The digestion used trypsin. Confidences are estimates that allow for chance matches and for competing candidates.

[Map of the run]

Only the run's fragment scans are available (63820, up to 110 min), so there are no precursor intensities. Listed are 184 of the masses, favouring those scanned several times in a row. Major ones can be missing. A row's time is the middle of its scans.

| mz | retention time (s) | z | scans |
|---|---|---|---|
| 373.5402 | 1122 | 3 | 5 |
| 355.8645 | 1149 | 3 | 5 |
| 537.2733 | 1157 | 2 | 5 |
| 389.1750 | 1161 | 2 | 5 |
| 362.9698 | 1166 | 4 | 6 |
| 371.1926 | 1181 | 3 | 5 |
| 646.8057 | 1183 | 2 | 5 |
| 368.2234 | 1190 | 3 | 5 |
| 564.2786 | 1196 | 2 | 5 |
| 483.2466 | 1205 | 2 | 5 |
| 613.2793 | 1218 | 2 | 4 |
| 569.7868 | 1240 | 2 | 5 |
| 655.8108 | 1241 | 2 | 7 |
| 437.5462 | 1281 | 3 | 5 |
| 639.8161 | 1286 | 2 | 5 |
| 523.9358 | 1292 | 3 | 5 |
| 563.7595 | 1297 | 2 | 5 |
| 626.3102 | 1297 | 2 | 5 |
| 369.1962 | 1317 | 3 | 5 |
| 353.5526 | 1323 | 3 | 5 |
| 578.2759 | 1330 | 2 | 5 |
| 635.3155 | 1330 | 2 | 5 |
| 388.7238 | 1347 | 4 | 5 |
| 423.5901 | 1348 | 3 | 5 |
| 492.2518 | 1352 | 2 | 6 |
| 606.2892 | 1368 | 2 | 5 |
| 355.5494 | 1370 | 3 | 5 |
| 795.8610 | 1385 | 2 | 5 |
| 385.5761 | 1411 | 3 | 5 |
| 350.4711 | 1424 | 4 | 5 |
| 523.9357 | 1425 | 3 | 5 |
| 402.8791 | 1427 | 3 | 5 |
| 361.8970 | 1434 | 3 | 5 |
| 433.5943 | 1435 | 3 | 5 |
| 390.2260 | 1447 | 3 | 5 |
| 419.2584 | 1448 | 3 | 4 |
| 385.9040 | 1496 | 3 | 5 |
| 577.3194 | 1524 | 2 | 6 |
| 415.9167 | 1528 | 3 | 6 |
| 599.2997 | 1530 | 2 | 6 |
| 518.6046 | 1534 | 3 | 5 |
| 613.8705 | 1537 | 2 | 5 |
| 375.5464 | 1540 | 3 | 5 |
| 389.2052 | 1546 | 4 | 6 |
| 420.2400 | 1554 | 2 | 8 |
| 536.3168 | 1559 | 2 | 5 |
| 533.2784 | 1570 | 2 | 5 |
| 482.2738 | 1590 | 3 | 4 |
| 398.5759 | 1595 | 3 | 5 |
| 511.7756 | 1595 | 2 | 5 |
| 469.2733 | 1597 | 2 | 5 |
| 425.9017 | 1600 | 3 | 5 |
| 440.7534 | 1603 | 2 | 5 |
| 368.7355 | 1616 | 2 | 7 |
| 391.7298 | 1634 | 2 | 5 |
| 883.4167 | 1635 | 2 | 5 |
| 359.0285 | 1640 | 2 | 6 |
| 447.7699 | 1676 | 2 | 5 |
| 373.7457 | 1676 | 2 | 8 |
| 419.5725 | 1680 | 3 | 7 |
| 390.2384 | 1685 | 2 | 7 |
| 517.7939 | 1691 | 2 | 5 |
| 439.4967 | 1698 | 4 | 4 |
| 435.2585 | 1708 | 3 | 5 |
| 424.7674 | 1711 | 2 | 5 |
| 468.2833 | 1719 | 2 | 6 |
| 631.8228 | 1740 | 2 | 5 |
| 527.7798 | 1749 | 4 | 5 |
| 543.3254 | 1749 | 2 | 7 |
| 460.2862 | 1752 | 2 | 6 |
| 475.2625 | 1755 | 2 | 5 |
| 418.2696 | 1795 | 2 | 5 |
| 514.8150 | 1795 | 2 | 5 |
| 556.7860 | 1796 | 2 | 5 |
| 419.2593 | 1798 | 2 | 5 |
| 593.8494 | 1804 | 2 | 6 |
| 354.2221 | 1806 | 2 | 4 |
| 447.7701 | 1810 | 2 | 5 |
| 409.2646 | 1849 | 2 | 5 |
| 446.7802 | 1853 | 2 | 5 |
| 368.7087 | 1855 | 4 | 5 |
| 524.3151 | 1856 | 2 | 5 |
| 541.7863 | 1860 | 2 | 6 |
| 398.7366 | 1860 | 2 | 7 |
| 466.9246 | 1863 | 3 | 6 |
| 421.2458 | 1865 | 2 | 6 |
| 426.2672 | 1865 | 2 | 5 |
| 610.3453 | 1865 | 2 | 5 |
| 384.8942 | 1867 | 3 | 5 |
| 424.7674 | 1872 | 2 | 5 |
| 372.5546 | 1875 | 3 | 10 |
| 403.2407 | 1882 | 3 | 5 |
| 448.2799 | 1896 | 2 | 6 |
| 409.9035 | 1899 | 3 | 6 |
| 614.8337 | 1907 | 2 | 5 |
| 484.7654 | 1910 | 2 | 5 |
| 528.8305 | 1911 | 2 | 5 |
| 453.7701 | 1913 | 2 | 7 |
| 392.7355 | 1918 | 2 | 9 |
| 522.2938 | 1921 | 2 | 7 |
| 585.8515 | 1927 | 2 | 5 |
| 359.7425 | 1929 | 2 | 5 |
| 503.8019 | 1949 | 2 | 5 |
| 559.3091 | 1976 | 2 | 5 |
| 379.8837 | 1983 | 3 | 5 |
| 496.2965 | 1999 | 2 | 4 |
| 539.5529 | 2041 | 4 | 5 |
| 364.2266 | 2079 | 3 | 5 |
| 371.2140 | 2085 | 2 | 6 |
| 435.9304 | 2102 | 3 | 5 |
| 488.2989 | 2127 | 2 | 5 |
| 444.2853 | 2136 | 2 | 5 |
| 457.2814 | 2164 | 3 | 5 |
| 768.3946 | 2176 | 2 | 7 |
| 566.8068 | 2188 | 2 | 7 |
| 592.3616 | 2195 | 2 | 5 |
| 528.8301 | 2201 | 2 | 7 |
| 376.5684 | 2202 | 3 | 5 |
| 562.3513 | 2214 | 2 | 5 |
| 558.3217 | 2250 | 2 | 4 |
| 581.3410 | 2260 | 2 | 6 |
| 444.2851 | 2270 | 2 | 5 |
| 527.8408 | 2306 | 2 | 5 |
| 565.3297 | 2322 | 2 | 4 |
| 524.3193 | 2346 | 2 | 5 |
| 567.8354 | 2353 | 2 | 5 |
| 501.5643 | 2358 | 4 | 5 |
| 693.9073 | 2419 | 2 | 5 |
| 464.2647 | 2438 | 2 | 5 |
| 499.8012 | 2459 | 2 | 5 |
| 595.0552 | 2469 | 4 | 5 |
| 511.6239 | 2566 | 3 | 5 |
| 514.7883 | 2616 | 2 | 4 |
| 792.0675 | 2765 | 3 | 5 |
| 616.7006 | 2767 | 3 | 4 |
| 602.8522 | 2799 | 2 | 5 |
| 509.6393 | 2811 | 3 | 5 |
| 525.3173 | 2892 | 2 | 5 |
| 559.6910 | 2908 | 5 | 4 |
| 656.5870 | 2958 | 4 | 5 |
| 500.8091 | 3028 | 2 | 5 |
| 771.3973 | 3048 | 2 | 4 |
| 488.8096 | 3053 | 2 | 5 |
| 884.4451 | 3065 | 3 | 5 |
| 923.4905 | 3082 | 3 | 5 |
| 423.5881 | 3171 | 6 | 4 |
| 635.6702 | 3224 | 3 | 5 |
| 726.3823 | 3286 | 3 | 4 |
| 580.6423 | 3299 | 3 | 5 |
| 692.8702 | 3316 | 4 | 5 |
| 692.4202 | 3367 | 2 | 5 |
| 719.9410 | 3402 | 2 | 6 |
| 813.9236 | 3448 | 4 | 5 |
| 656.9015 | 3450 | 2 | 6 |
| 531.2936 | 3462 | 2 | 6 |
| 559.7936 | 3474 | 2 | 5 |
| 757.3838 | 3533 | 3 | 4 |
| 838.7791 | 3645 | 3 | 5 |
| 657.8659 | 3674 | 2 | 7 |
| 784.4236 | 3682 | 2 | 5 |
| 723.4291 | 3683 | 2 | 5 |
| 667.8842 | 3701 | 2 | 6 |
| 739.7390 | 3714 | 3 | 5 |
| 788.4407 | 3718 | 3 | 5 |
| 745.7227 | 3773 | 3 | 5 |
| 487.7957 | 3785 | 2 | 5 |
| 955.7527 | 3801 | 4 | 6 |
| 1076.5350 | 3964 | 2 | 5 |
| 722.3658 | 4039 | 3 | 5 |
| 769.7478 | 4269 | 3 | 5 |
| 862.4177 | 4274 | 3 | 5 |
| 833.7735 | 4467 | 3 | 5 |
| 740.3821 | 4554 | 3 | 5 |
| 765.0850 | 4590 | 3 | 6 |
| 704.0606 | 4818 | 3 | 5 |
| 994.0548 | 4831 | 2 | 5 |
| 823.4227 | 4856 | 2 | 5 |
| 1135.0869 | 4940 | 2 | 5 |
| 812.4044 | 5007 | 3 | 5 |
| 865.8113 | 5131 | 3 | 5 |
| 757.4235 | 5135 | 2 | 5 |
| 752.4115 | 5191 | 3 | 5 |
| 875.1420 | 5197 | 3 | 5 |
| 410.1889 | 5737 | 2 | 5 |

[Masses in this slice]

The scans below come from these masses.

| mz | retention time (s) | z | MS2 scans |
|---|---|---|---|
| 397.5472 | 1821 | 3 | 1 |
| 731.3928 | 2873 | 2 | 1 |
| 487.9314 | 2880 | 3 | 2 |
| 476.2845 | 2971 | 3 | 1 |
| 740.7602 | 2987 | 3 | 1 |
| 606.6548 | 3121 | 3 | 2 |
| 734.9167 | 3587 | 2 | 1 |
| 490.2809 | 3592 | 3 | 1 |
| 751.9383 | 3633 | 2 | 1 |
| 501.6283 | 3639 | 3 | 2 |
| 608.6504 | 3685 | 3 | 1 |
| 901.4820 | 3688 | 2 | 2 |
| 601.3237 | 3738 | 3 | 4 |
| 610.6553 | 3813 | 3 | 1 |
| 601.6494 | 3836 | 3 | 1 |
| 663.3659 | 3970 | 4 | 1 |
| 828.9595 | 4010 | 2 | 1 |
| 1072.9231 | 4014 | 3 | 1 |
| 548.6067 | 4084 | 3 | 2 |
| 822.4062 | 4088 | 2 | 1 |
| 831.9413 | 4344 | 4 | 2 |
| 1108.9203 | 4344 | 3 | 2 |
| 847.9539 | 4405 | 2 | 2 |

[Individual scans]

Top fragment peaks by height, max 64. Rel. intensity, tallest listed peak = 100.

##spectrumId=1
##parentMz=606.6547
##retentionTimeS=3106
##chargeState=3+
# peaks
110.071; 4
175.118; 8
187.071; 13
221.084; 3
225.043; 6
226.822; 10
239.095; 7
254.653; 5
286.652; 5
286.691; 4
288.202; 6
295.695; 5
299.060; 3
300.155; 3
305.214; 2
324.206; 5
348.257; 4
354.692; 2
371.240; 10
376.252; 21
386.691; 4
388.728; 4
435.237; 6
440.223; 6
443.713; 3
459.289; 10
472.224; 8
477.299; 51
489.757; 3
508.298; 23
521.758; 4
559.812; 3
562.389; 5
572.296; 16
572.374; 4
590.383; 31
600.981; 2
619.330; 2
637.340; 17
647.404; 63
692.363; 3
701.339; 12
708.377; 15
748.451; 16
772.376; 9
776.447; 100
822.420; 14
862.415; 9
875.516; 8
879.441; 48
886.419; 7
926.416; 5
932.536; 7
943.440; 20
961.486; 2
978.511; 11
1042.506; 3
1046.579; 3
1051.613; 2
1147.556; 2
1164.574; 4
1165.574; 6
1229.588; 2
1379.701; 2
Plausible peptides:
1. [+304.2071]-ATLGEVGNAEHM[+15.9949]LR: confident, 99%
Fragment ions: 776.447 -> b5, 647.404 -> b4, 477.299 -> b2, 879.441 -> y8-CH4SO, 590.383 -> b3, 508.298 -> y4-CH4SO, 376.252 -> b1, 943.440 -> y8, 637.340 -> y5-CH4SO, 748.451 -> a5, 572.296 -> y4, 708.377 -> y6-CH4SO, 822.420 -> b13++, 187.071 -> internal GE, 701.339 -> y5, 978.511 -> y9-CH4SO, 371.240 -> y3-CH4SO, 459.289 -> b2-H2O, 772.376 -> y6, 875.516 -> b6, 472.224 -> y8++, 175.118 -> y1, 932.536 -> b7, 886.419 -> y7, 435.237 -> y3, 440.223 -> y8-CH4SO++, 288.202 -> y2, 254.653 -> y4-CH4SO++, 286.652 -> y4++, 562.389 -> a3, 926.416 -> y8-NH3, 110.071 -> immonium H, 572.374 -> b3-H2O, 386.691 -> y6++, 348.257 -> a1, 1164.574 -> y11-CH4SO, 521.758 -> y9++, 443.713 -> y7++, 1042.506 -> y9, 489.757 -> y9-CH4SO++, 1046.579 -> b8, 300.155 -> internal LGE, 692.363 -> b11++, 305.214 -> intact tag, 354.692 -> y6-CH4SO++, 600.981 -> parent-NH3+++

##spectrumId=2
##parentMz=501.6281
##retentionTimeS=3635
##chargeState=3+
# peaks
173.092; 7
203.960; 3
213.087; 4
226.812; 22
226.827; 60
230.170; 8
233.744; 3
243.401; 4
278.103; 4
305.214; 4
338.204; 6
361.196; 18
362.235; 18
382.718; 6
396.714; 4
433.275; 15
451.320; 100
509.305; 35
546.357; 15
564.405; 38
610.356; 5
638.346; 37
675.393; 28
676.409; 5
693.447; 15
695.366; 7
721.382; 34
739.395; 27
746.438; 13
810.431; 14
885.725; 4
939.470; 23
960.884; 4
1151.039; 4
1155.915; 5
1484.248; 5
Plausible peptides:
1. [+304.2071]-GFETAEIK[+304.2071]: confident, 99%
Fragment ions: 451.320 -> y1, 564.405 -> y2, 638.346 -> b3, 509.305 -> b2, 721.382 -> b4-H2O, 739.395 -> b4, 939.470 -> b6, 362.235 -> b1, 693.447 -> y3, 810.431 -> b5, 173.092 -> internal TA, 610.356 -> a3, 305.214 -> intact tag

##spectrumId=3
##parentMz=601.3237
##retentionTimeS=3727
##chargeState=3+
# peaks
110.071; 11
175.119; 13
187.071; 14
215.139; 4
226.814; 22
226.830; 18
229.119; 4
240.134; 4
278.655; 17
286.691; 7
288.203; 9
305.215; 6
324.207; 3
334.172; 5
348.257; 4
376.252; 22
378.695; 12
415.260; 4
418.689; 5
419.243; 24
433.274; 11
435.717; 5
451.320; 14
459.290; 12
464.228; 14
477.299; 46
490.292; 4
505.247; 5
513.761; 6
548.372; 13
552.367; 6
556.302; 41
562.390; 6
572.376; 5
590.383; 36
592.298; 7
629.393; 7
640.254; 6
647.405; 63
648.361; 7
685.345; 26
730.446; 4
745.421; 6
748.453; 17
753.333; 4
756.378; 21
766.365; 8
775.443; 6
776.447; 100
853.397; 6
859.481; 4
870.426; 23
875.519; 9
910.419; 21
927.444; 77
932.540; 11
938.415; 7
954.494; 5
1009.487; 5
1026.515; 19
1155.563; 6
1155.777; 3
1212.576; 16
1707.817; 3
Relative to scan 1, this peptide measures about 15.99 Da lighter. The peaks in common include that scan's b2, b3, b4, b5, b6, b7, y1 and y2. Moved by the same mass, divided by the ion's charge: scan 1's y3 to 419.243, y4 to 556.302, y4++ to 278.655, y5 to 685.345, y6 to 756.378.
Plausible peptides:
1. [+304.2071]-ATLGEVGNAEHMLR: confident, 99%
Fragment ions: 776.447 -> b5, 927.444 -> y8, 647.405 -> b4, 477.299 -> b2, 556.302 -> y4, 590.383 -> b3, 685.345 -> y5, 419.243 -> y3, 870.426 -> y7, 376.252 -> b1, 756.378 -> y6, 910.419 -> y8-NH3, 1026.515 -> y9, 748.453 -> a5, 278.655 -> y4++, 1212.576 -> y11, 464.228 -> y8++, 187.071 -> internal GE, 175.119 -> y1, 459.290 -> b2-H2O, 378.695 -> y6++, 932.540 -> b7, 110.071 -> immonium H, 875.519 -> b6, 288.203 -> y2, 629.393 -> b4-H2O, 513.761 -> y9++, 853.397 -> y7-NH3, 305.215 -> intact tag, 562.390 -> a3, 1155.563 -> y10, 334.172 -> y5-H2O++, 435.717 -> y7++, 1009.487 -> y9-NH3, 572.376 -> b3-H2O, 505.247 -> y9-NH3++, 229.119 -> internal EV, 215.139 -> internal TL, 348.257 -> a1

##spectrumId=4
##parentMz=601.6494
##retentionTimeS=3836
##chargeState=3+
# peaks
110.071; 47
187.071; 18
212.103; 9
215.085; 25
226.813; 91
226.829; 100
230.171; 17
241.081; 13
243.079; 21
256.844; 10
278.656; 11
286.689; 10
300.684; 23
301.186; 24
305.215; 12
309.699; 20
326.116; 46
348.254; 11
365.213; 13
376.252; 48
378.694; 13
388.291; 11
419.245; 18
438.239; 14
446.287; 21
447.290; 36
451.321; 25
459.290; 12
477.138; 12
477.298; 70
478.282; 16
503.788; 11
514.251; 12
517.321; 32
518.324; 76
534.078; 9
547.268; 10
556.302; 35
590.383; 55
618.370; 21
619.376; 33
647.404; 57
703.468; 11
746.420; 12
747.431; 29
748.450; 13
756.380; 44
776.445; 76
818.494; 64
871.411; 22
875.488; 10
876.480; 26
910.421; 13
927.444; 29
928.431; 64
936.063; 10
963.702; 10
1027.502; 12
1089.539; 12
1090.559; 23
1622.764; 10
Against scan 3, this peptide measures about 0.98 Da heavier. Recurring here: that scan's b3, b4, b5, y3, y4, y4++, y6 and y6++. Shifted by that mass, divided by the ion's charge: scan 3's y7 to 871.411, y8 to 928.431, y9 to 1027.502, y9++ to 514.251.
Plausible peptides:
1. [+304.2071]-ATLGEVGN[+0.9840]AEHMLR: confident, 99%
Fragment ions: 776.445 -> b5, 477.298 -> b2, 928.431 -> y8, 647.404 -> b4, 590.383 -> b3, 376.252 -> b1, 110.071 -> immonium H, 756.380 -> y6, 556.302 -> y4, 871.411 -> y7, 419.245 -> y3, 748.450 -> a5, 910.421 -> y8-H2O, 378.694 -> y6++, 1027.502 -> y9, 459.290 -> b2-H2O, 305.215 -> intact tag, 514.251 -> y9++, 348.254 -> a1, 278.656 -> y4++

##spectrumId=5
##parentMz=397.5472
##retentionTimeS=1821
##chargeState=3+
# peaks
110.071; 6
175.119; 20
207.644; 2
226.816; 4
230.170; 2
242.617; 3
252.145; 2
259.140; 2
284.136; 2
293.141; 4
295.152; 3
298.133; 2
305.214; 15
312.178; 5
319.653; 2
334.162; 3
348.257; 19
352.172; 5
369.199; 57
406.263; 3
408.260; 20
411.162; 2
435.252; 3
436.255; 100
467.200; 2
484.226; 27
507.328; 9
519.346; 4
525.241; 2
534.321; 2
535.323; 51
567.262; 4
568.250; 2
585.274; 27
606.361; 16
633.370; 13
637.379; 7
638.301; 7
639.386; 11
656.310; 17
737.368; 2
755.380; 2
Plausible peptides:
1. [+304.2071]-MVATDGHR: confident, 99%
Fragment ions: 436.255 -> b1, 369.199 -> y3, 535.323 -> b2, 484.226 -> y4, 585.274 -> y5, 175.119 -> y1, 408.260 -> a1, 656.310 -> y6, 606.361 -> b3, 305.214 -> intact tag, 507.328 -> a2, 638.301 -> y6-H2O, 110.071 -> immonium H, 312.178 -> y2, 352.172 -> y3-NH3, 567.262 -> y5-H2O, 293.141 -> y5++, 242.617 -> y4++, 295.152 -> y2-NH3, 737.368 -> y7-H2O, 319.653 -> y6-H2O++, 284.136 -> y5-H2O++, 755.380 -> y7, 467.200 -> y4-NH3, 568.250 -> y5-NH3, 411.162 -> internal TDGH

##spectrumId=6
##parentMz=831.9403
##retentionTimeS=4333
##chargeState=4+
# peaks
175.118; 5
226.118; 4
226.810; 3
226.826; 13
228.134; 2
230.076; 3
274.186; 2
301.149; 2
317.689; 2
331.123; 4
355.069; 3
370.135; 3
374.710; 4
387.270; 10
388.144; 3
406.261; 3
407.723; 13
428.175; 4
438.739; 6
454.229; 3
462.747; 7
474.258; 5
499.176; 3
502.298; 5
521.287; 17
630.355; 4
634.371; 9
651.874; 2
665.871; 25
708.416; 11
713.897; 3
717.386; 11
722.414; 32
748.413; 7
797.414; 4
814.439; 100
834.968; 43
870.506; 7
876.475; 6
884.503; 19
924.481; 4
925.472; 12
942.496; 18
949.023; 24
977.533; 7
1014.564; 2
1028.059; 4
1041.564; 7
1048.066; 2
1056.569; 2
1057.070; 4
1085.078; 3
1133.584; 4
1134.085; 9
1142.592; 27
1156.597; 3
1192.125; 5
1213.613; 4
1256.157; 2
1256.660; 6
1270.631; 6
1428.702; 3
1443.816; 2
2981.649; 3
Plausible peptides:
1. [+304.2071]-TDINQALNRLPQVEGTGGDVQPSQDLVR: confident, 99%
Fragment ions: 814.439 -> y7, 834.968 -> b12++, 722.414 -> b10++, 1142.592 -> b19++, 665.871 -> b9++, 949.023 -> b14++, 884.503 -> b13++, 942.496 -> y8, 521.287 -> b2, 407.723 -> y7++, 925.472 -> y8-NH3, 717.386 -> y6, 387.270 -> y3, 634.371 -> b3, 1134.085 -> b19-NH3++, 462.747 -> y8-H2O++, 1041.564 -> y9, 977.533 -> b15++, 748.413 -> b4, 1270.631 -> y12, 876.475 -> b5, 1256.660 -> b21++ 13C, 502.298 -> y4, 1192.125 -> b20++, 175.118 -> y1, 1028.059 -> b16++, 226.118 -> internal PQ, 797.414 -> y7-NH3, 1213.613 -> y11, 1057.070 -> b17++ 13C, 1133.584 -> b19-H2O++, 331.123 -> internal SQD, 924.481 -> y8-H2O, 630.355 -> y5, 428.175 -> internal PSQD, 713.897 -> b10-NH3++, 1156.597 -> y10, 1428.702 -> y14, 230.076 -> internal GGD, 406.261 -> b1, 454.229 -> internal PQVE, 1085.078 -> b18++, 1056.569 -> b17++, 1443.816 -> b10, 1256.157 -> b21++, 274.186 -> y2, 228.134 -> internal IN

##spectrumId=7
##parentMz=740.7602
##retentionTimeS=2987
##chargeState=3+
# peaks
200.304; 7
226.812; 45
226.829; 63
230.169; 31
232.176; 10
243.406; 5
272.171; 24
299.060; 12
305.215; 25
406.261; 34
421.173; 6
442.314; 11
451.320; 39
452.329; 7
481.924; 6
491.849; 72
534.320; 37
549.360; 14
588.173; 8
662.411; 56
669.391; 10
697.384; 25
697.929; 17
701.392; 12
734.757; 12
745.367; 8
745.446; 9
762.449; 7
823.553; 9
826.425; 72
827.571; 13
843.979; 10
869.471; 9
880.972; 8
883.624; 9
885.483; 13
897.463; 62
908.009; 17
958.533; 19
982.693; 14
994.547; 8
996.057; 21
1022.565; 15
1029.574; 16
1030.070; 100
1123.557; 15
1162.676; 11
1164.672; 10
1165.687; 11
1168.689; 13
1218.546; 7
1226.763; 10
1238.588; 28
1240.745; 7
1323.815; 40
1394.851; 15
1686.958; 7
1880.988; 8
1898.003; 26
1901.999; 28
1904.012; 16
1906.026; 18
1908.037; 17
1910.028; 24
Plausible peptides:
1. [+304.2071]-TQYEAPEDVK[+304.2071]K[+304.2071]: confident, 99%
Fragment ions: 491.849 -> y3++, 826.425 -> b4, 897.463 -> b5, 662.411 -> y6++, 1323.815 -> y6, 451.320 -> y1, 534.320 -> b2, 406.261 -> b1, 1238.588 -> b8, 305.215 -> intact tag, 697.384 -> b3, 697.929 -> y7++, 908.009 -> y10++, 1394.851 -> y7, 1123.557 -> b7, 982.693 -> y3, 549.360 -> y4++, 885.483 -> b10++, 734.757 -> parent-H2O+++, 442.314 -> y2++, 843.979 -> y9++, 669.391 -> a3, 1226.763 -> y5, 883.624 -> y2, 869.471 -> a5, 762.449 -> y8++, 1686.958 -> y9, 421.173 -> internal QYE

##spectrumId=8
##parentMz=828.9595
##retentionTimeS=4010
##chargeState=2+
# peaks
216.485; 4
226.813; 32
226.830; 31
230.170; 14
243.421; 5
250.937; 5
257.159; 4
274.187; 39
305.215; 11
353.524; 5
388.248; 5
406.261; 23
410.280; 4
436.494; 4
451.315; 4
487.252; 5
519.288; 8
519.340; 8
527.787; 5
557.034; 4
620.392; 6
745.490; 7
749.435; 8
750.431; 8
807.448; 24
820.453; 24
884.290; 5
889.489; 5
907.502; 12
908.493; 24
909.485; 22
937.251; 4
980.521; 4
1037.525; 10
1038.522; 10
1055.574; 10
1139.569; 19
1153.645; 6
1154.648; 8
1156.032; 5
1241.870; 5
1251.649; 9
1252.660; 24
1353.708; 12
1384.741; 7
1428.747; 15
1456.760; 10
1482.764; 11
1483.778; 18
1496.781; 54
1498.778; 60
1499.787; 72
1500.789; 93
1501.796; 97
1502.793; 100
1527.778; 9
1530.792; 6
Plausible peptides:
1. [+304.2071]-TLTEGTFVTEVR: confident, 99%
Fragment ions: 274.187 -> y2, 820.453 -> parent-NH3++, 406.261 -> b1, 907.502 -> b6, 305.215 -> intact tag, 1038.522 -> y9 13C, 1037.525 -> y9, 1251.649 -> y11, 749.435 -> b4, 1154.648 -> b8 13C, 519.340 -> b2, 1153.645 -> b8, 620.392 -> b3, 889.489 -> b6-H2O, 487.252 -> y4-NH3, 257.159 -> y2-NH3

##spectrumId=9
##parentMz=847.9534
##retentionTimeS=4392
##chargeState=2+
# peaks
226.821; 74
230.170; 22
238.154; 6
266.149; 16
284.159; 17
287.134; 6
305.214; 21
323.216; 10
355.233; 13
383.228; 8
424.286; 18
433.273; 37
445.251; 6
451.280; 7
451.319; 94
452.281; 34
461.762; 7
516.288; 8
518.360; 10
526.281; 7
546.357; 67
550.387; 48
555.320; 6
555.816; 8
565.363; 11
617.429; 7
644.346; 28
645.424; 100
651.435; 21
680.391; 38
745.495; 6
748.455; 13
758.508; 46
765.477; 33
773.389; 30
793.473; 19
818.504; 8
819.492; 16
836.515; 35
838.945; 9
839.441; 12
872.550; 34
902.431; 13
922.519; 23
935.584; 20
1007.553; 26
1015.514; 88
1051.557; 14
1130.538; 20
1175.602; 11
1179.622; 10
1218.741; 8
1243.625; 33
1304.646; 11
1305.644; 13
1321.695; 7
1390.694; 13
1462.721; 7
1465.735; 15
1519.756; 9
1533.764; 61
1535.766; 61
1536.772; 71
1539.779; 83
Plausible peptides:
1. [+304.2071]-FLDIEEQAAQAR: confident, 99%
Fragment ions: 1015.514 -> y9, 680.391 -> b3, 452.281 -> b1, 1243.625 -> y11, 765.477 -> a4, 773.389 -> y7, 644.346 -> y6, 922.519 -> b5, 305.214 -> intact tag, 1130.538 -> y10, 793.473 -> b4, 424.286 -> a1, 1051.557 -> b6, 902.431 -> y8, 839.441 -> parent-NH3++, 565.363 -> b2, 1179.622 -> b7, 838.945 -> parent-H2O++, 516.288 -> y5, 1321.695 -> b9, 445.251 -> y4

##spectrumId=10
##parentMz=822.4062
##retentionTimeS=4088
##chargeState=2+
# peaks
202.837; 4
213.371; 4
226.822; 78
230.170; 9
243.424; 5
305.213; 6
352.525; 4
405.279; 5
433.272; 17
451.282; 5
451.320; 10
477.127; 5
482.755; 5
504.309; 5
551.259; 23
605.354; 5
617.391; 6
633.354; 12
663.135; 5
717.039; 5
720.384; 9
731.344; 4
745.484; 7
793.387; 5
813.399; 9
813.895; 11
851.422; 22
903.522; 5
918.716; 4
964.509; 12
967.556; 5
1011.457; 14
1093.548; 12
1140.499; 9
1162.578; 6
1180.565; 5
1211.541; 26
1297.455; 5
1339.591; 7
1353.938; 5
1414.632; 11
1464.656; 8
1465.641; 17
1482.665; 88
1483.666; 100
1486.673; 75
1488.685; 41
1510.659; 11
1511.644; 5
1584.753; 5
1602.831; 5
Plausible peptides:
1. [+304.2071]-QAESMLESMASR: confident, 99%
Fragment ions: 1211.541 -> y11, 551.259 -> y5, 851.422 -> b5, 433.272 -> b1, 1011.457 -> y9, 633.354 -> b3, 1093.548 -> b7, 964.509 -> b6, 813.895 -> parent-NH3++, 720.384 -> b4, 813.399 -> parent-H2O++, 1140.499 -> y10, 1162.578 -> b8-H2O, 305.213 -> intact tag, 504.309 -> b2, 605.354 -> a3, 793.387 -> y7, 405.279 -> a1

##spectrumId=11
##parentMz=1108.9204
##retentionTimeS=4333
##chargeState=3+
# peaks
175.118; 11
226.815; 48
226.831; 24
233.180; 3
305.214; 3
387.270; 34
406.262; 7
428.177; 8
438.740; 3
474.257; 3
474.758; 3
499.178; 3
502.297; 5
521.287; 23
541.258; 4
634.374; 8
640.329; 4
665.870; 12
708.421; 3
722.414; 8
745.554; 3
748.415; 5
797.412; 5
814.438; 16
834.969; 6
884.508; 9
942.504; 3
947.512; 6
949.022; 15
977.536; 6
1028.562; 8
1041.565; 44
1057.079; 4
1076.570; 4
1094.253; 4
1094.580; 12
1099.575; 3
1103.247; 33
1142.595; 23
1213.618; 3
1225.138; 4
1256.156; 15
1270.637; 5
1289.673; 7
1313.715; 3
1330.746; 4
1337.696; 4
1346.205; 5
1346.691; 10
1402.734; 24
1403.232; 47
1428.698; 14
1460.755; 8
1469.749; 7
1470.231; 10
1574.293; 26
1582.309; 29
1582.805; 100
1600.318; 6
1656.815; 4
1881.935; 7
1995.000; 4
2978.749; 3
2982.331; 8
The same neutral mass as scan 6, in a different charge state and at about the same time. Recurring here: scan 6's y3, y4, y7, y8, y9, y11, y12 and y14.
Plausible peptides:
1. [+304.2071]-TDINQALNRLPQVEGTGGDVQPSQDLVR: confident, 99%
Fragment ions: 1403.232 -> b24-H2O++, 1041.565 -> y9, 387.270 -> y3, 1103.247 -> parent-NH3+++, 1402.734 -> y26++, 1142.595 -> b19++, 521.287 -> b2, 814.438 -> y7, 1256.156 -> b21++, 949.022 -> b14++, 1428.698 -> y14, 665.870 -> b9++, 175.118 -> y1, 884.508 -> b13++, 1460.755 -> b25-H2O++, 722.414 -> b10++, 634.374 -> b3, 428.177 -> internal PSQD, 1881.935 -> y18, 1469.749 -> b25++, 406.262 -> b1, 834.969 -> b12++, 977.536 -> b15++, 947.512 -> b6, 797.412 -> y7-NH3, 1270.637 -> y12, 748.415 -> b4, 502.297 -> y4, 1346.205 -> y25++, 541.258 -> internal PSQDL, 1225.138 -> y23++, 1995.000 -> y19, 1076.570 -> b18-NH3++, 1656.815 -> y16, 1337.696 -> y25-NH3++, 640.329 -> internal PSQDLV, 1330.746 -> b9, 942.504 -> y8, 305.214 -> intact tag, 1313.715 -> b9-NH3, 1213.618 -> y11

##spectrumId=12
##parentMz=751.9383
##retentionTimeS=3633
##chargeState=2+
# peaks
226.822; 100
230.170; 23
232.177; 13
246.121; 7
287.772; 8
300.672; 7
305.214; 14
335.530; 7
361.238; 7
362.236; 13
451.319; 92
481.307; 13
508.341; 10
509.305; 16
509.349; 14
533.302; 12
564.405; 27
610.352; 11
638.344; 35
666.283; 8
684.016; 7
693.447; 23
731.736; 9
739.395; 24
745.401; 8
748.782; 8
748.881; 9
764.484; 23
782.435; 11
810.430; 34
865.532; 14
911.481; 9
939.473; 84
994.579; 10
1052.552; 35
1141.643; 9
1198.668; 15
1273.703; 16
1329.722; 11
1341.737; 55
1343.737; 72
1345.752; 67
Same neutral mass as scan 2, in a different charge state and at about the same time. Recurring here: scan 2's b2, b3, b4, b5, b6, y1, y2 and y3.
Plausible peptides:
1. [+304.2071]-GFETAEIK[+304.2071]: confident, 99%
Fragment ions: 451.319 -> y1, 939.473 -> b6, 638.344 -> b3, 1052.552 -> b7, 810.430 -> b5, 564.405 -> y2, 739.395 -> b4, 764.484 -> y4, 693.447 -> y3, 509.305 -> b2, 865.532 -> y5, 305.214 -> intact tag, 362.236 -> b1, 481.307 -> a2, 782.435 -> a5, 610.352 -> a3, 994.579 -> y6, 911.481 -> a6, 1141.643 -> y7

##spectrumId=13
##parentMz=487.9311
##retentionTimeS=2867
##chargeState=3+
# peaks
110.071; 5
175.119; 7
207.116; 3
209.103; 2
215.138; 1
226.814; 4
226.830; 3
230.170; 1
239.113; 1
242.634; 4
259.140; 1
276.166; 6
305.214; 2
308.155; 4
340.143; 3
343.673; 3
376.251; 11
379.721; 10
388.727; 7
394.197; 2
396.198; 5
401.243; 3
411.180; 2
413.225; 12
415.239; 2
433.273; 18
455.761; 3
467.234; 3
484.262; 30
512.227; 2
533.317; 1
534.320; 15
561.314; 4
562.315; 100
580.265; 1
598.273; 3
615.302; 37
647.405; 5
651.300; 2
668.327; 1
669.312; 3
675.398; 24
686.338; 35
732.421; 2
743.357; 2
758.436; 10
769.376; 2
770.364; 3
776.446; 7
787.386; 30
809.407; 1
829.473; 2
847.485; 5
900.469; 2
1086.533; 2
Plausible peptides:
1. [+304.2071]-AGEITAMAHTR: confident, 99%
Fragment ions: 562.315 -> b3, 615.302 -> y5, 686.338 -> y6, 787.386 -> y7, 484.262 -> y4, 675.398 -> b4, 433.273 -> b2, 534.320 -> a3, 413.225 -> y3, 376.251 -> b1, 758.436 -> b5-H2O, 175.119 -> y1, 776.446 -> b5, 276.166 -> y2, 647.405 -> a4, 110.071 -> immonium H, 847.485 -> b6, 396.198 -> y3-NH3, 308.155 -> y5++, 242.634 -> y4++, 467.234 -> y4-NH3, 343.673 -> y6++, 207.116 -> y3++, 598.273 -> y5-NH3, 669.312 -> y6-NH3, 340.143 -> internal MAH, 770.364 -> y7-NH3, 769.376 -> y7-H2O, 900.469 -> y8, 394.197 -> y7++, 209.103 -> internal AH, 305.214 -> intact tag, 829.473 -> b6-H2O, 411.180 -> internal AMAH, 1086.533 -> y10, 215.138 -> internal IT, 239.113 -> internal HT, 259.140 -> y2-NH3, 668.327 -> y6-H2O

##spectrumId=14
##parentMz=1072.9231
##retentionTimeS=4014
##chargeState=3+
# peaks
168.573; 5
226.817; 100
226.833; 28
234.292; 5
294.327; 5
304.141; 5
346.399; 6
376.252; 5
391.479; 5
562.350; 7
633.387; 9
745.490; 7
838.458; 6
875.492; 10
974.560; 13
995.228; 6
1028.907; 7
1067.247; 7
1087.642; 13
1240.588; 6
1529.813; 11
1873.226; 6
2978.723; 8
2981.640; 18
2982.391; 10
Plausible peptides: none found

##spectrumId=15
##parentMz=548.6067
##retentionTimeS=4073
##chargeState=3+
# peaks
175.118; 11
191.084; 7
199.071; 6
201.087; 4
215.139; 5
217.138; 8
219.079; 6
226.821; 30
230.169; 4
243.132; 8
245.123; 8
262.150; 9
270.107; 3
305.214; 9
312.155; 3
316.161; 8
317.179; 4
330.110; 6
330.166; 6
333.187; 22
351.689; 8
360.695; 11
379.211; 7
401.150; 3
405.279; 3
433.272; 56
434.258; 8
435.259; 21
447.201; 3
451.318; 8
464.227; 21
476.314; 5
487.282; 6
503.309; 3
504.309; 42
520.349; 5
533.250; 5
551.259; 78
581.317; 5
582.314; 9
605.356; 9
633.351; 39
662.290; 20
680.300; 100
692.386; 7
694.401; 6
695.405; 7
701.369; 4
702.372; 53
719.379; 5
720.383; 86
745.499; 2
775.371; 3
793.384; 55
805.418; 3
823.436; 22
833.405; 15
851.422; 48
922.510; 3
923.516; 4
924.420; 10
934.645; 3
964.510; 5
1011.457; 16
The same neutral mass as scan 10, in a different charge state and at about the same time. Shared peaks include scan 10's b2, b3, b4, b5, b6, y5, y7 and y9.
Plausible peptides:
1. [+304.2071]-QAESMLESMASR: confident, 99%
Fragment ions: 680.300 -> y6, 720.383 -> b4, 551.259 -> y5, 433.272 -> b1, 793.384 -> y7, 702.372 -> b4-H2O, 851.422 -> b5, 504.309 -> b2, 633.351 -> b3, 333.187 -> y3, 464.227 -> y4, 662.290 -> y6-H2O, 1011.457 -> y9, 833.405 -> b5-H2O, 175.118 -> y1, 924.420 -> y8, 262.150 -> y2, 605.356 -> a3, 305.214 -> intact tag, 316.161 -> y3-NH3, 243.132 -> internal LE, 245.123 -> y2-NH3, 692.386 -> a4, 191.084 -> internal SM-CO, 487.282 -> b2-NH3, 219.079 -> internal SM, 330.166 -> internal LES, 533.250 -> y5-H2O, 215.139 -> internal LE-CO, 964.510 -> b6, 476.314 -> a2, 201.087 -> internal AE, 775.371 -> y7-H2O, 312.155 -> internal LES-H2O, 405.279 -> a1, 447.201 -> y4-NH3

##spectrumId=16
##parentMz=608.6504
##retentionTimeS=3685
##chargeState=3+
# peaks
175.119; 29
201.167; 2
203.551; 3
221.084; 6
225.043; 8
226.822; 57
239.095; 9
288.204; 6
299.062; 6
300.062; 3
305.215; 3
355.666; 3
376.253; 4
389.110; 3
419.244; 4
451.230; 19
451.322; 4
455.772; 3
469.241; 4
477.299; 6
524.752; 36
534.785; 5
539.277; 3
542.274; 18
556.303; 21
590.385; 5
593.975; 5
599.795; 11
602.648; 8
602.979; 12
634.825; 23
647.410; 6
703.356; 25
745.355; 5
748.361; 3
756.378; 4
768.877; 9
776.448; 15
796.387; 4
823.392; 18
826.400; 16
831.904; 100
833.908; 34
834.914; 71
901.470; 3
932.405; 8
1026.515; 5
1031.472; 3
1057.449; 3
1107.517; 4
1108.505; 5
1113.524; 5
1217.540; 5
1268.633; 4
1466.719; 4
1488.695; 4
Against scan 3, the neutral mass is about 21.98 Da heavier. Shared peaks include scan 3's b3, b4, y1, y2, y3, y4, y6 and y9.
Plausible peptides:
1. [+304.2071]-ATLGEVGNAEHMLR with a sodium ion in place of a proton (+21.982 Da) (unlocalised): probable, 90%
Fragment ions: 175.119 -> y1, 703.356 -> b11++, 556.303 -> y4, 602.979 -> parent-NH3+++, 768.877 -> b12++, 602.648 -> parent-H2O+++, 288.204 -> y2, 477.299 -> b2, 647.410 -> b4, 1026.515 -> y9, 590.385 -> b3, 1217.540 -> y11-NH3, 376.253 -> b1, 756.378 -> y6, 1268.633 -> b10, 419.244 -> y3, 539.277 -> y4-NH3, 305.215 -> intact tag

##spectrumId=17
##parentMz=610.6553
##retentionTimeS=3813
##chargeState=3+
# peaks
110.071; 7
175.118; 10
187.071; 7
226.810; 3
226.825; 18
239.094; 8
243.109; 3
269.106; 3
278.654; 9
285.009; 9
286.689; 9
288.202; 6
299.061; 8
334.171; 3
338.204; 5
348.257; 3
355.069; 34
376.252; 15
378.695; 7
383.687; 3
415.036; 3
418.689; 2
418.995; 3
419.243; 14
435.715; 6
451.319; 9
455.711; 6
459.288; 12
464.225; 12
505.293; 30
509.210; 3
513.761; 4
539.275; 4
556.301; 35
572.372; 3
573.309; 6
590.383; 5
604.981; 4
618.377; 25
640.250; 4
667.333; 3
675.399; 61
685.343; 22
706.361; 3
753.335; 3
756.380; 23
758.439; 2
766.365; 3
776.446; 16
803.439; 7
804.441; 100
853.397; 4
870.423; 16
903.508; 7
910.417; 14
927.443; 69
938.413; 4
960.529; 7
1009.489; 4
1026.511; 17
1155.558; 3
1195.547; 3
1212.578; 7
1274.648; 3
Relative to scan 3, this peptide measures about 27.99 Da heavier. Recurring here: that scan's y7, y7++, y8, y8++, y9, y9++, y10 and y11. Shifted by that mass: scan 3's b2 to 505.293, b3 to 618.377, b4 to 675.399, b5 to 804.441, b6 to 903.508.
Plausible peptides:
1. [+304.2071]-AT[+27.9949]LGEVGNAEHMLR: probable, 90%
Fragment ions: 804.441 -> b5, 927.443 -> y8, 675.399 -> b4, 556.301 -> y4, 505.293 -> b2, 618.377 -> b3, 756.380 -> y6, 685.343 -> y5, 1026.511 -> y9, 870.423 -> y7, 776.446 -> a5, 376.252 -> b1, 910.417 -> y8-NH3, 419.243 -> y3, 464.225 -> y8++, 175.118 -> y1, 278.654 -> y4++, 960.529 -> b7, 903.508 -> b6, 110.071 -> immonium H, 1212.578 -> y11, 187.071 -> internal GE, 378.695 -> y6++, 288.202 -> y2, 435.715 -> y7++, 455.711 -> y8-NH3++, 590.383 -> a3, 539.275 -> y4-NH3, 853.397 -> y7-NH3, 604.981 -> parent-NH3+++, 1009.489 -> y9-NH3, 513.761 -> y9++, 269.106 -> internal HM, 667.333 -> y5-H2O, 334.171 -> y5-H2O++, 243.109 -> internal GNA, 1155.558 -> y10, 1195.547 -> y11-NH3, 348.257 -> a1, 1274.648 -> b10, 706.361 -> b11++

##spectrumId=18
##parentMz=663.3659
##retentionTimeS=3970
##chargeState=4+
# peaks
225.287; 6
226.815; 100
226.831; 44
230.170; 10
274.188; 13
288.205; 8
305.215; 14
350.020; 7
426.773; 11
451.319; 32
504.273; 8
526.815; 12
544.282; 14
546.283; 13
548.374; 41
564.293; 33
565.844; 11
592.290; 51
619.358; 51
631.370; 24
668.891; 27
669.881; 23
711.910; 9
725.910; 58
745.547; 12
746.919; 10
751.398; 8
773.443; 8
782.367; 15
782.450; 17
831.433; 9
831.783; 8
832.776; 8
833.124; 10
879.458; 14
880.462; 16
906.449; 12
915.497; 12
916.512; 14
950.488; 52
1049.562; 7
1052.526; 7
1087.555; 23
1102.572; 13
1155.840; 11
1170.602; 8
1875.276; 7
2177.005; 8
Plausible peptides:
1. [+304.2071]-K[+304.2071]DEAANVNLHAEESLFVR: confident, 99%
Fragment ions: 725.910 -> b8++, 950.488 -> y8, 619.358 -> b6++, 668.891 -> b7++, 1087.555 -> y9, 782.450 -> b9++, 880.462 -> y7 13C, 305.215 -> intact tag, 879.458 -> y7, 544.282 -> y9++, 274.188 -> y2, 526.815 -> b4++, 426.773 -> b2++, 773.443 -> b9-H2O++

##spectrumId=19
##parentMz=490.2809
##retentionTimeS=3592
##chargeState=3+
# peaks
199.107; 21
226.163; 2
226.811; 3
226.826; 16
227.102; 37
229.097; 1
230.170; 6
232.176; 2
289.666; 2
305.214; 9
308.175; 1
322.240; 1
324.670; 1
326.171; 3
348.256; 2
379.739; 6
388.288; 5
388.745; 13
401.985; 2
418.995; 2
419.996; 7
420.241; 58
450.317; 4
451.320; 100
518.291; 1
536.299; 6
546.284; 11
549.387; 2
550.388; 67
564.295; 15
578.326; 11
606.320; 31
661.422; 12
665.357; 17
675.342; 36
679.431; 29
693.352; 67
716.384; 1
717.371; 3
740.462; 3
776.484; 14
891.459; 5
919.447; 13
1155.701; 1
Plausible peptides:
1. [+304.2071]-DWSPEVK[+304.2071]: confident, 99%
Fragment ions: 451.320 -> y1, 550.388 -> y2, 693.352 -> b3, 420.241 -> b1, 227.102 -> internal PE, 675.342 -> b3-H2O, 606.320 -> b2, 679.431 -> y3, 199.107 -> internal PE-CO, 665.357 -> a3, 776.484 -> y4, 388.745 -> y4++, 919.447 -> b5, 661.422 -> y3-H2O, 578.326 -> a2, 305.214 -> intact tag, 379.739 -> y4-H2O++, 891.459 -> a5, 326.171 -> internal PEV, 226.163 -> y1++

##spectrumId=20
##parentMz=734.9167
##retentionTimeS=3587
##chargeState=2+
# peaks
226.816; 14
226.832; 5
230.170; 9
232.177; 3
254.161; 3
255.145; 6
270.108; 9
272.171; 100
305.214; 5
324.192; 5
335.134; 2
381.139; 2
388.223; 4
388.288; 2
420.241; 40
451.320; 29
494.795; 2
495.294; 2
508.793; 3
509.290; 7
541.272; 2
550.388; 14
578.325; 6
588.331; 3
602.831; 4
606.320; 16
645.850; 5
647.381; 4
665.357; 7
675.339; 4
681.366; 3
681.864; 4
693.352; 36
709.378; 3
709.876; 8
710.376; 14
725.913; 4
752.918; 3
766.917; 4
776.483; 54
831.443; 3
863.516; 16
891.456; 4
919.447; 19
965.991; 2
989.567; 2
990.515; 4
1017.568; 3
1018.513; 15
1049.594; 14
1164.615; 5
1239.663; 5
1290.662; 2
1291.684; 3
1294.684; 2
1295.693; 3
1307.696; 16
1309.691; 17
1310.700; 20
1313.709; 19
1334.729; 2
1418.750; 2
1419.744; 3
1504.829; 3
Same neutral mass as scan 19, in a different charge state and at about the same time. Recurring here: scan 19's b1, b2, b3, b5, y1, y2 and y4.
Plausible peptides:
1. [+304.2071]-DWSPEVK[+304.2071]: confident, 98%
Fragment ions: 776.483 -> y4, 420.241 -> b1, 693.352 -> b3, 451.320 -> y1, 919.447 -> b5, 606.320 -> b2, 863.516 -> y5, 1018.513 -> b6, 1049.594 -> y6, 550.388 -> y2, 665.357 -> a3, 578.325 -> a2, 305.214 -> intact tag, 891.456 -> a5, 675.339 -> b3-H2O, 725.913 -> parent-H2O++, 990.515 -> a6

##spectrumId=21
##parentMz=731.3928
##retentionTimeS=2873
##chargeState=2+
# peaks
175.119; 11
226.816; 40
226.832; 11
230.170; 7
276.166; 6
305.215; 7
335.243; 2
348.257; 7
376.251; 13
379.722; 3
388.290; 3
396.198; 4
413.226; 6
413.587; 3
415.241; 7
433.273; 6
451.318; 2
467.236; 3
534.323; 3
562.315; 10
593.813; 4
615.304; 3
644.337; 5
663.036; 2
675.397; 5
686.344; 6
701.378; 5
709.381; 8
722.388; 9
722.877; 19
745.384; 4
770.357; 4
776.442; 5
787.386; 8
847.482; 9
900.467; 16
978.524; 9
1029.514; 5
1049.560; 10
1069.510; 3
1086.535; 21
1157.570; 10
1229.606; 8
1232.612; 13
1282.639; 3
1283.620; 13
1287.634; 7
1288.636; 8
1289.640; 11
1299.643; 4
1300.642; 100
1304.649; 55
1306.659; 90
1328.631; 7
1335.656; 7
Same neutral mass as scan 13, at another charge and at about the same time. Shared peaks include scan 13's y1, y2, y3, y5, y6, y7, y8 and y10.
Plausible peptides:
1. [+304.2071]-AGEITAMAHTR: confident, 99%
Fragment ions: 1086.535 -> y10, 722.877 -> parent-NH3++, 900.467 -> y8, 376.251 -> b1, 175.119 -> y1, 1049.560 -> b8, 562.315 -> b3, 978.524 -> b7, 847.482 -> b6, 722.388 -> parent-H2O++, 787.386 -> y7, 348.257 -> a1, 305.215 -> intact tag, 686.344 -> y6, 433.273 -> b2, 413.226 -> y3, 276.166 -> y2, 644.337 -> b10++, 776.442 -> b5, 675.397 -> b4, 1029.514 -> y9, 396.198 -> y3-NH3, 593.813 -> b9++, 770.357 -> y7-NH3, 1069.510 -> y10-NH3, 615.304 -> y5, 467.236 -> y4-NH3, 534.323 -> a3

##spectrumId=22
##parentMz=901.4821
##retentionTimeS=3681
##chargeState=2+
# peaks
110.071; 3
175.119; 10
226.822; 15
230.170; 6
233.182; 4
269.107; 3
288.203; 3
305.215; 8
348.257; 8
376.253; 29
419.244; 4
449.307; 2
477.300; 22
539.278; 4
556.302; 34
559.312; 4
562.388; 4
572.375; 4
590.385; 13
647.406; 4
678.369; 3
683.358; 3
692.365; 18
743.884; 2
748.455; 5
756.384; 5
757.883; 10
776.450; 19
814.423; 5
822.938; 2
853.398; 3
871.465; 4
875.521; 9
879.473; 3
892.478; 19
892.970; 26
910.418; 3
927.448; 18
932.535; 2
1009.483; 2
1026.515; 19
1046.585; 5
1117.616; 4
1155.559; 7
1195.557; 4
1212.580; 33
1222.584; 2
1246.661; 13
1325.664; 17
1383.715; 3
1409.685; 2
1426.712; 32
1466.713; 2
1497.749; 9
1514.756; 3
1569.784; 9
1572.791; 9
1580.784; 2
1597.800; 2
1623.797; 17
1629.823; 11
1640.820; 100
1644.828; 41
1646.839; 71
The same neutral mass as scan 3, at another charge. Recurring here: that scan's y2, y3, y4, y6, y8, y9, y10 and y11.
Plausible peptides:
1. [+304.2071]-ATLGEVGNAEHMLR: confident, 99%
Fragment ions: 556.302 -> y4, 1212.580 -> y11, 1426.712 -> y13, 376.253 -> b1, 892.970 -> parent-NH3++, 477.300 -> b2, 1026.515 -> y9, 776.450 -> b5, 892.478 -> parent-H2O++, 692.365 -> b11++, 927.448 -> y8, 1325.664 -> y12, 590.385 -> b3, 1246.661 -> b10, 757.883 -> b12++, 175.119 -> y1, 875.521 -> b6, 305.215 -> intact tag, 348.257 -> a1, 1155.559 -> y10, 814.423 -> b13++, 756.384 -> y6, 1046.585 -> b8, 748.455 -> a5, 539.278 -> y4-NH3, 419.244 -> y3, 562.388 -> a3, 647.406 -> b4, 1117.616 -> b9, 572.375 -> b3-H2O, 1195.557 -> y11-NH3, 1383.715 -> b11, 853.398 -> y7-NH3, 110.071 -> immonium H, 288.203 -> y2, 910.418 -> y8-NH3, 1514.756 -> b12, 269.107 -> internal HM, 683.358 -> b11-H2O++, 932.535 -> b7, 1409.685 -> y13-NH3, 1009.483 -> y9-NH3, 449.307 -> a2

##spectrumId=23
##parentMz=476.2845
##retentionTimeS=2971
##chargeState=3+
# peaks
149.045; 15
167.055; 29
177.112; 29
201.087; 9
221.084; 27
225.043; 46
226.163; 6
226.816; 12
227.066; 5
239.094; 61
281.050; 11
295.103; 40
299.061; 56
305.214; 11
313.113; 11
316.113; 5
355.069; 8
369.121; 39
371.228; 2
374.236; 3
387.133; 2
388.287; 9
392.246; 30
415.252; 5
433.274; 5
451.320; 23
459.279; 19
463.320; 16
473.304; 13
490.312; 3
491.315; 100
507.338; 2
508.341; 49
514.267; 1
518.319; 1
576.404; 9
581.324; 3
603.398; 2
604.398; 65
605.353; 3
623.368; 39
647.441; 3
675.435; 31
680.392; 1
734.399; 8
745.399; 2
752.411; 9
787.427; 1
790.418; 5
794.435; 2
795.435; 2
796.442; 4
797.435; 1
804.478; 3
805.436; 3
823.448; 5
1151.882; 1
Plausible peptides:
1. [+304.2071]-SVIAEDGK[+304.2071]: confident, 99%
Fragment ions: 491.315 -> b2, 604.398 -> b3, 508.341 -> y2, 623.368 -> y3, 675.435 -> b4, 392.246 -> b1, 451.320 -> y1, 463.320 -> a2, 473.304 -> b2-H2O, 305.214 -> intact tag, 576.404 -> a3, 201.087 -> internal AE, 752.411 -> y4, 734.399 -> y4-H2O, 226.163 -> y1++, 823.448 -> y5, 316.113 -> internal AED, 605.353 -> y3-H2O, 647.441 -> a4, 804.478 -> b5, 805.436 -> y5-H2O

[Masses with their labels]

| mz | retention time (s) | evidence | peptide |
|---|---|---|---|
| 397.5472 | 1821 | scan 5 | [+304.2071]-MVATDGHR |
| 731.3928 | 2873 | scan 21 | [+304.2071]-AGEITAMAHTR |
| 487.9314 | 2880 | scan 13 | [+304.2071]-AGEITAMAHTR |
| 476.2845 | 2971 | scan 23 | [+304.2071]-SVIAEDGK[+304.2071] |
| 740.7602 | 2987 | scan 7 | [+304.2071]-TQYEAPEDVK[+304.2071]K[+304.2071] |
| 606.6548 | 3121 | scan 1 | [+304.2071]-ATLGEVGNAEHM[+15.9949]LR |
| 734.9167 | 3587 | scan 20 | [+304.2071]-DWSPEVK[+304.2071] |
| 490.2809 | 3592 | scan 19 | [+304.2071]-DWSPEVK[+304.2071] |
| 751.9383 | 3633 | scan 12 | [+304.2071]-GFETAEIK[+304.2071] |
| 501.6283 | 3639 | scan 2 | [+304.2071]-GFETAEIK[+304.2071] |
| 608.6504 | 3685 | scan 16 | [+304.2071]-ATLGEVGNAEHMLR and a sodium ion in place of a proton (+21.982 Da), position not fixed by the fragments |
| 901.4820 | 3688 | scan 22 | [+304.2071]-ATLGEVGNAEHMLR |
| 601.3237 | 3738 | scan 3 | [+304.2071]-ATLGEVGNAEHMLR |
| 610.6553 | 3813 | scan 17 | [+304.2071]-AT[+27.9949]LGEVGNAEHMLR |
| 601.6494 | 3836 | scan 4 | [+304.2071]-ATLGEVGN[+0.9840]AEHMLR |
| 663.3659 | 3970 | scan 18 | [+304.2071]-K[+304.2071]DEAANVNLHAEESLFVR |
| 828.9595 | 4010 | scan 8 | [+304.2071]-TLTEGTFVTEVR |
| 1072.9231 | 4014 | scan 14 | unassigned |
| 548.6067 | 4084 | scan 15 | [+304.2071]-QAESMLESMASR |
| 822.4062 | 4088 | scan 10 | [+304.2071]-QAESMLESMASR |
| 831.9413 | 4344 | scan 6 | [+304.2071]-TDINQALNRLPQVEGTGGDVQPSQDLVR |
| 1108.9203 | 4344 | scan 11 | [+304.2071]-TDINQALNRLPQVEGTGGDVQPSQDLVR |
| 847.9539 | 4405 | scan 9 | [+304.2071]-FLDIEEQAAQAR |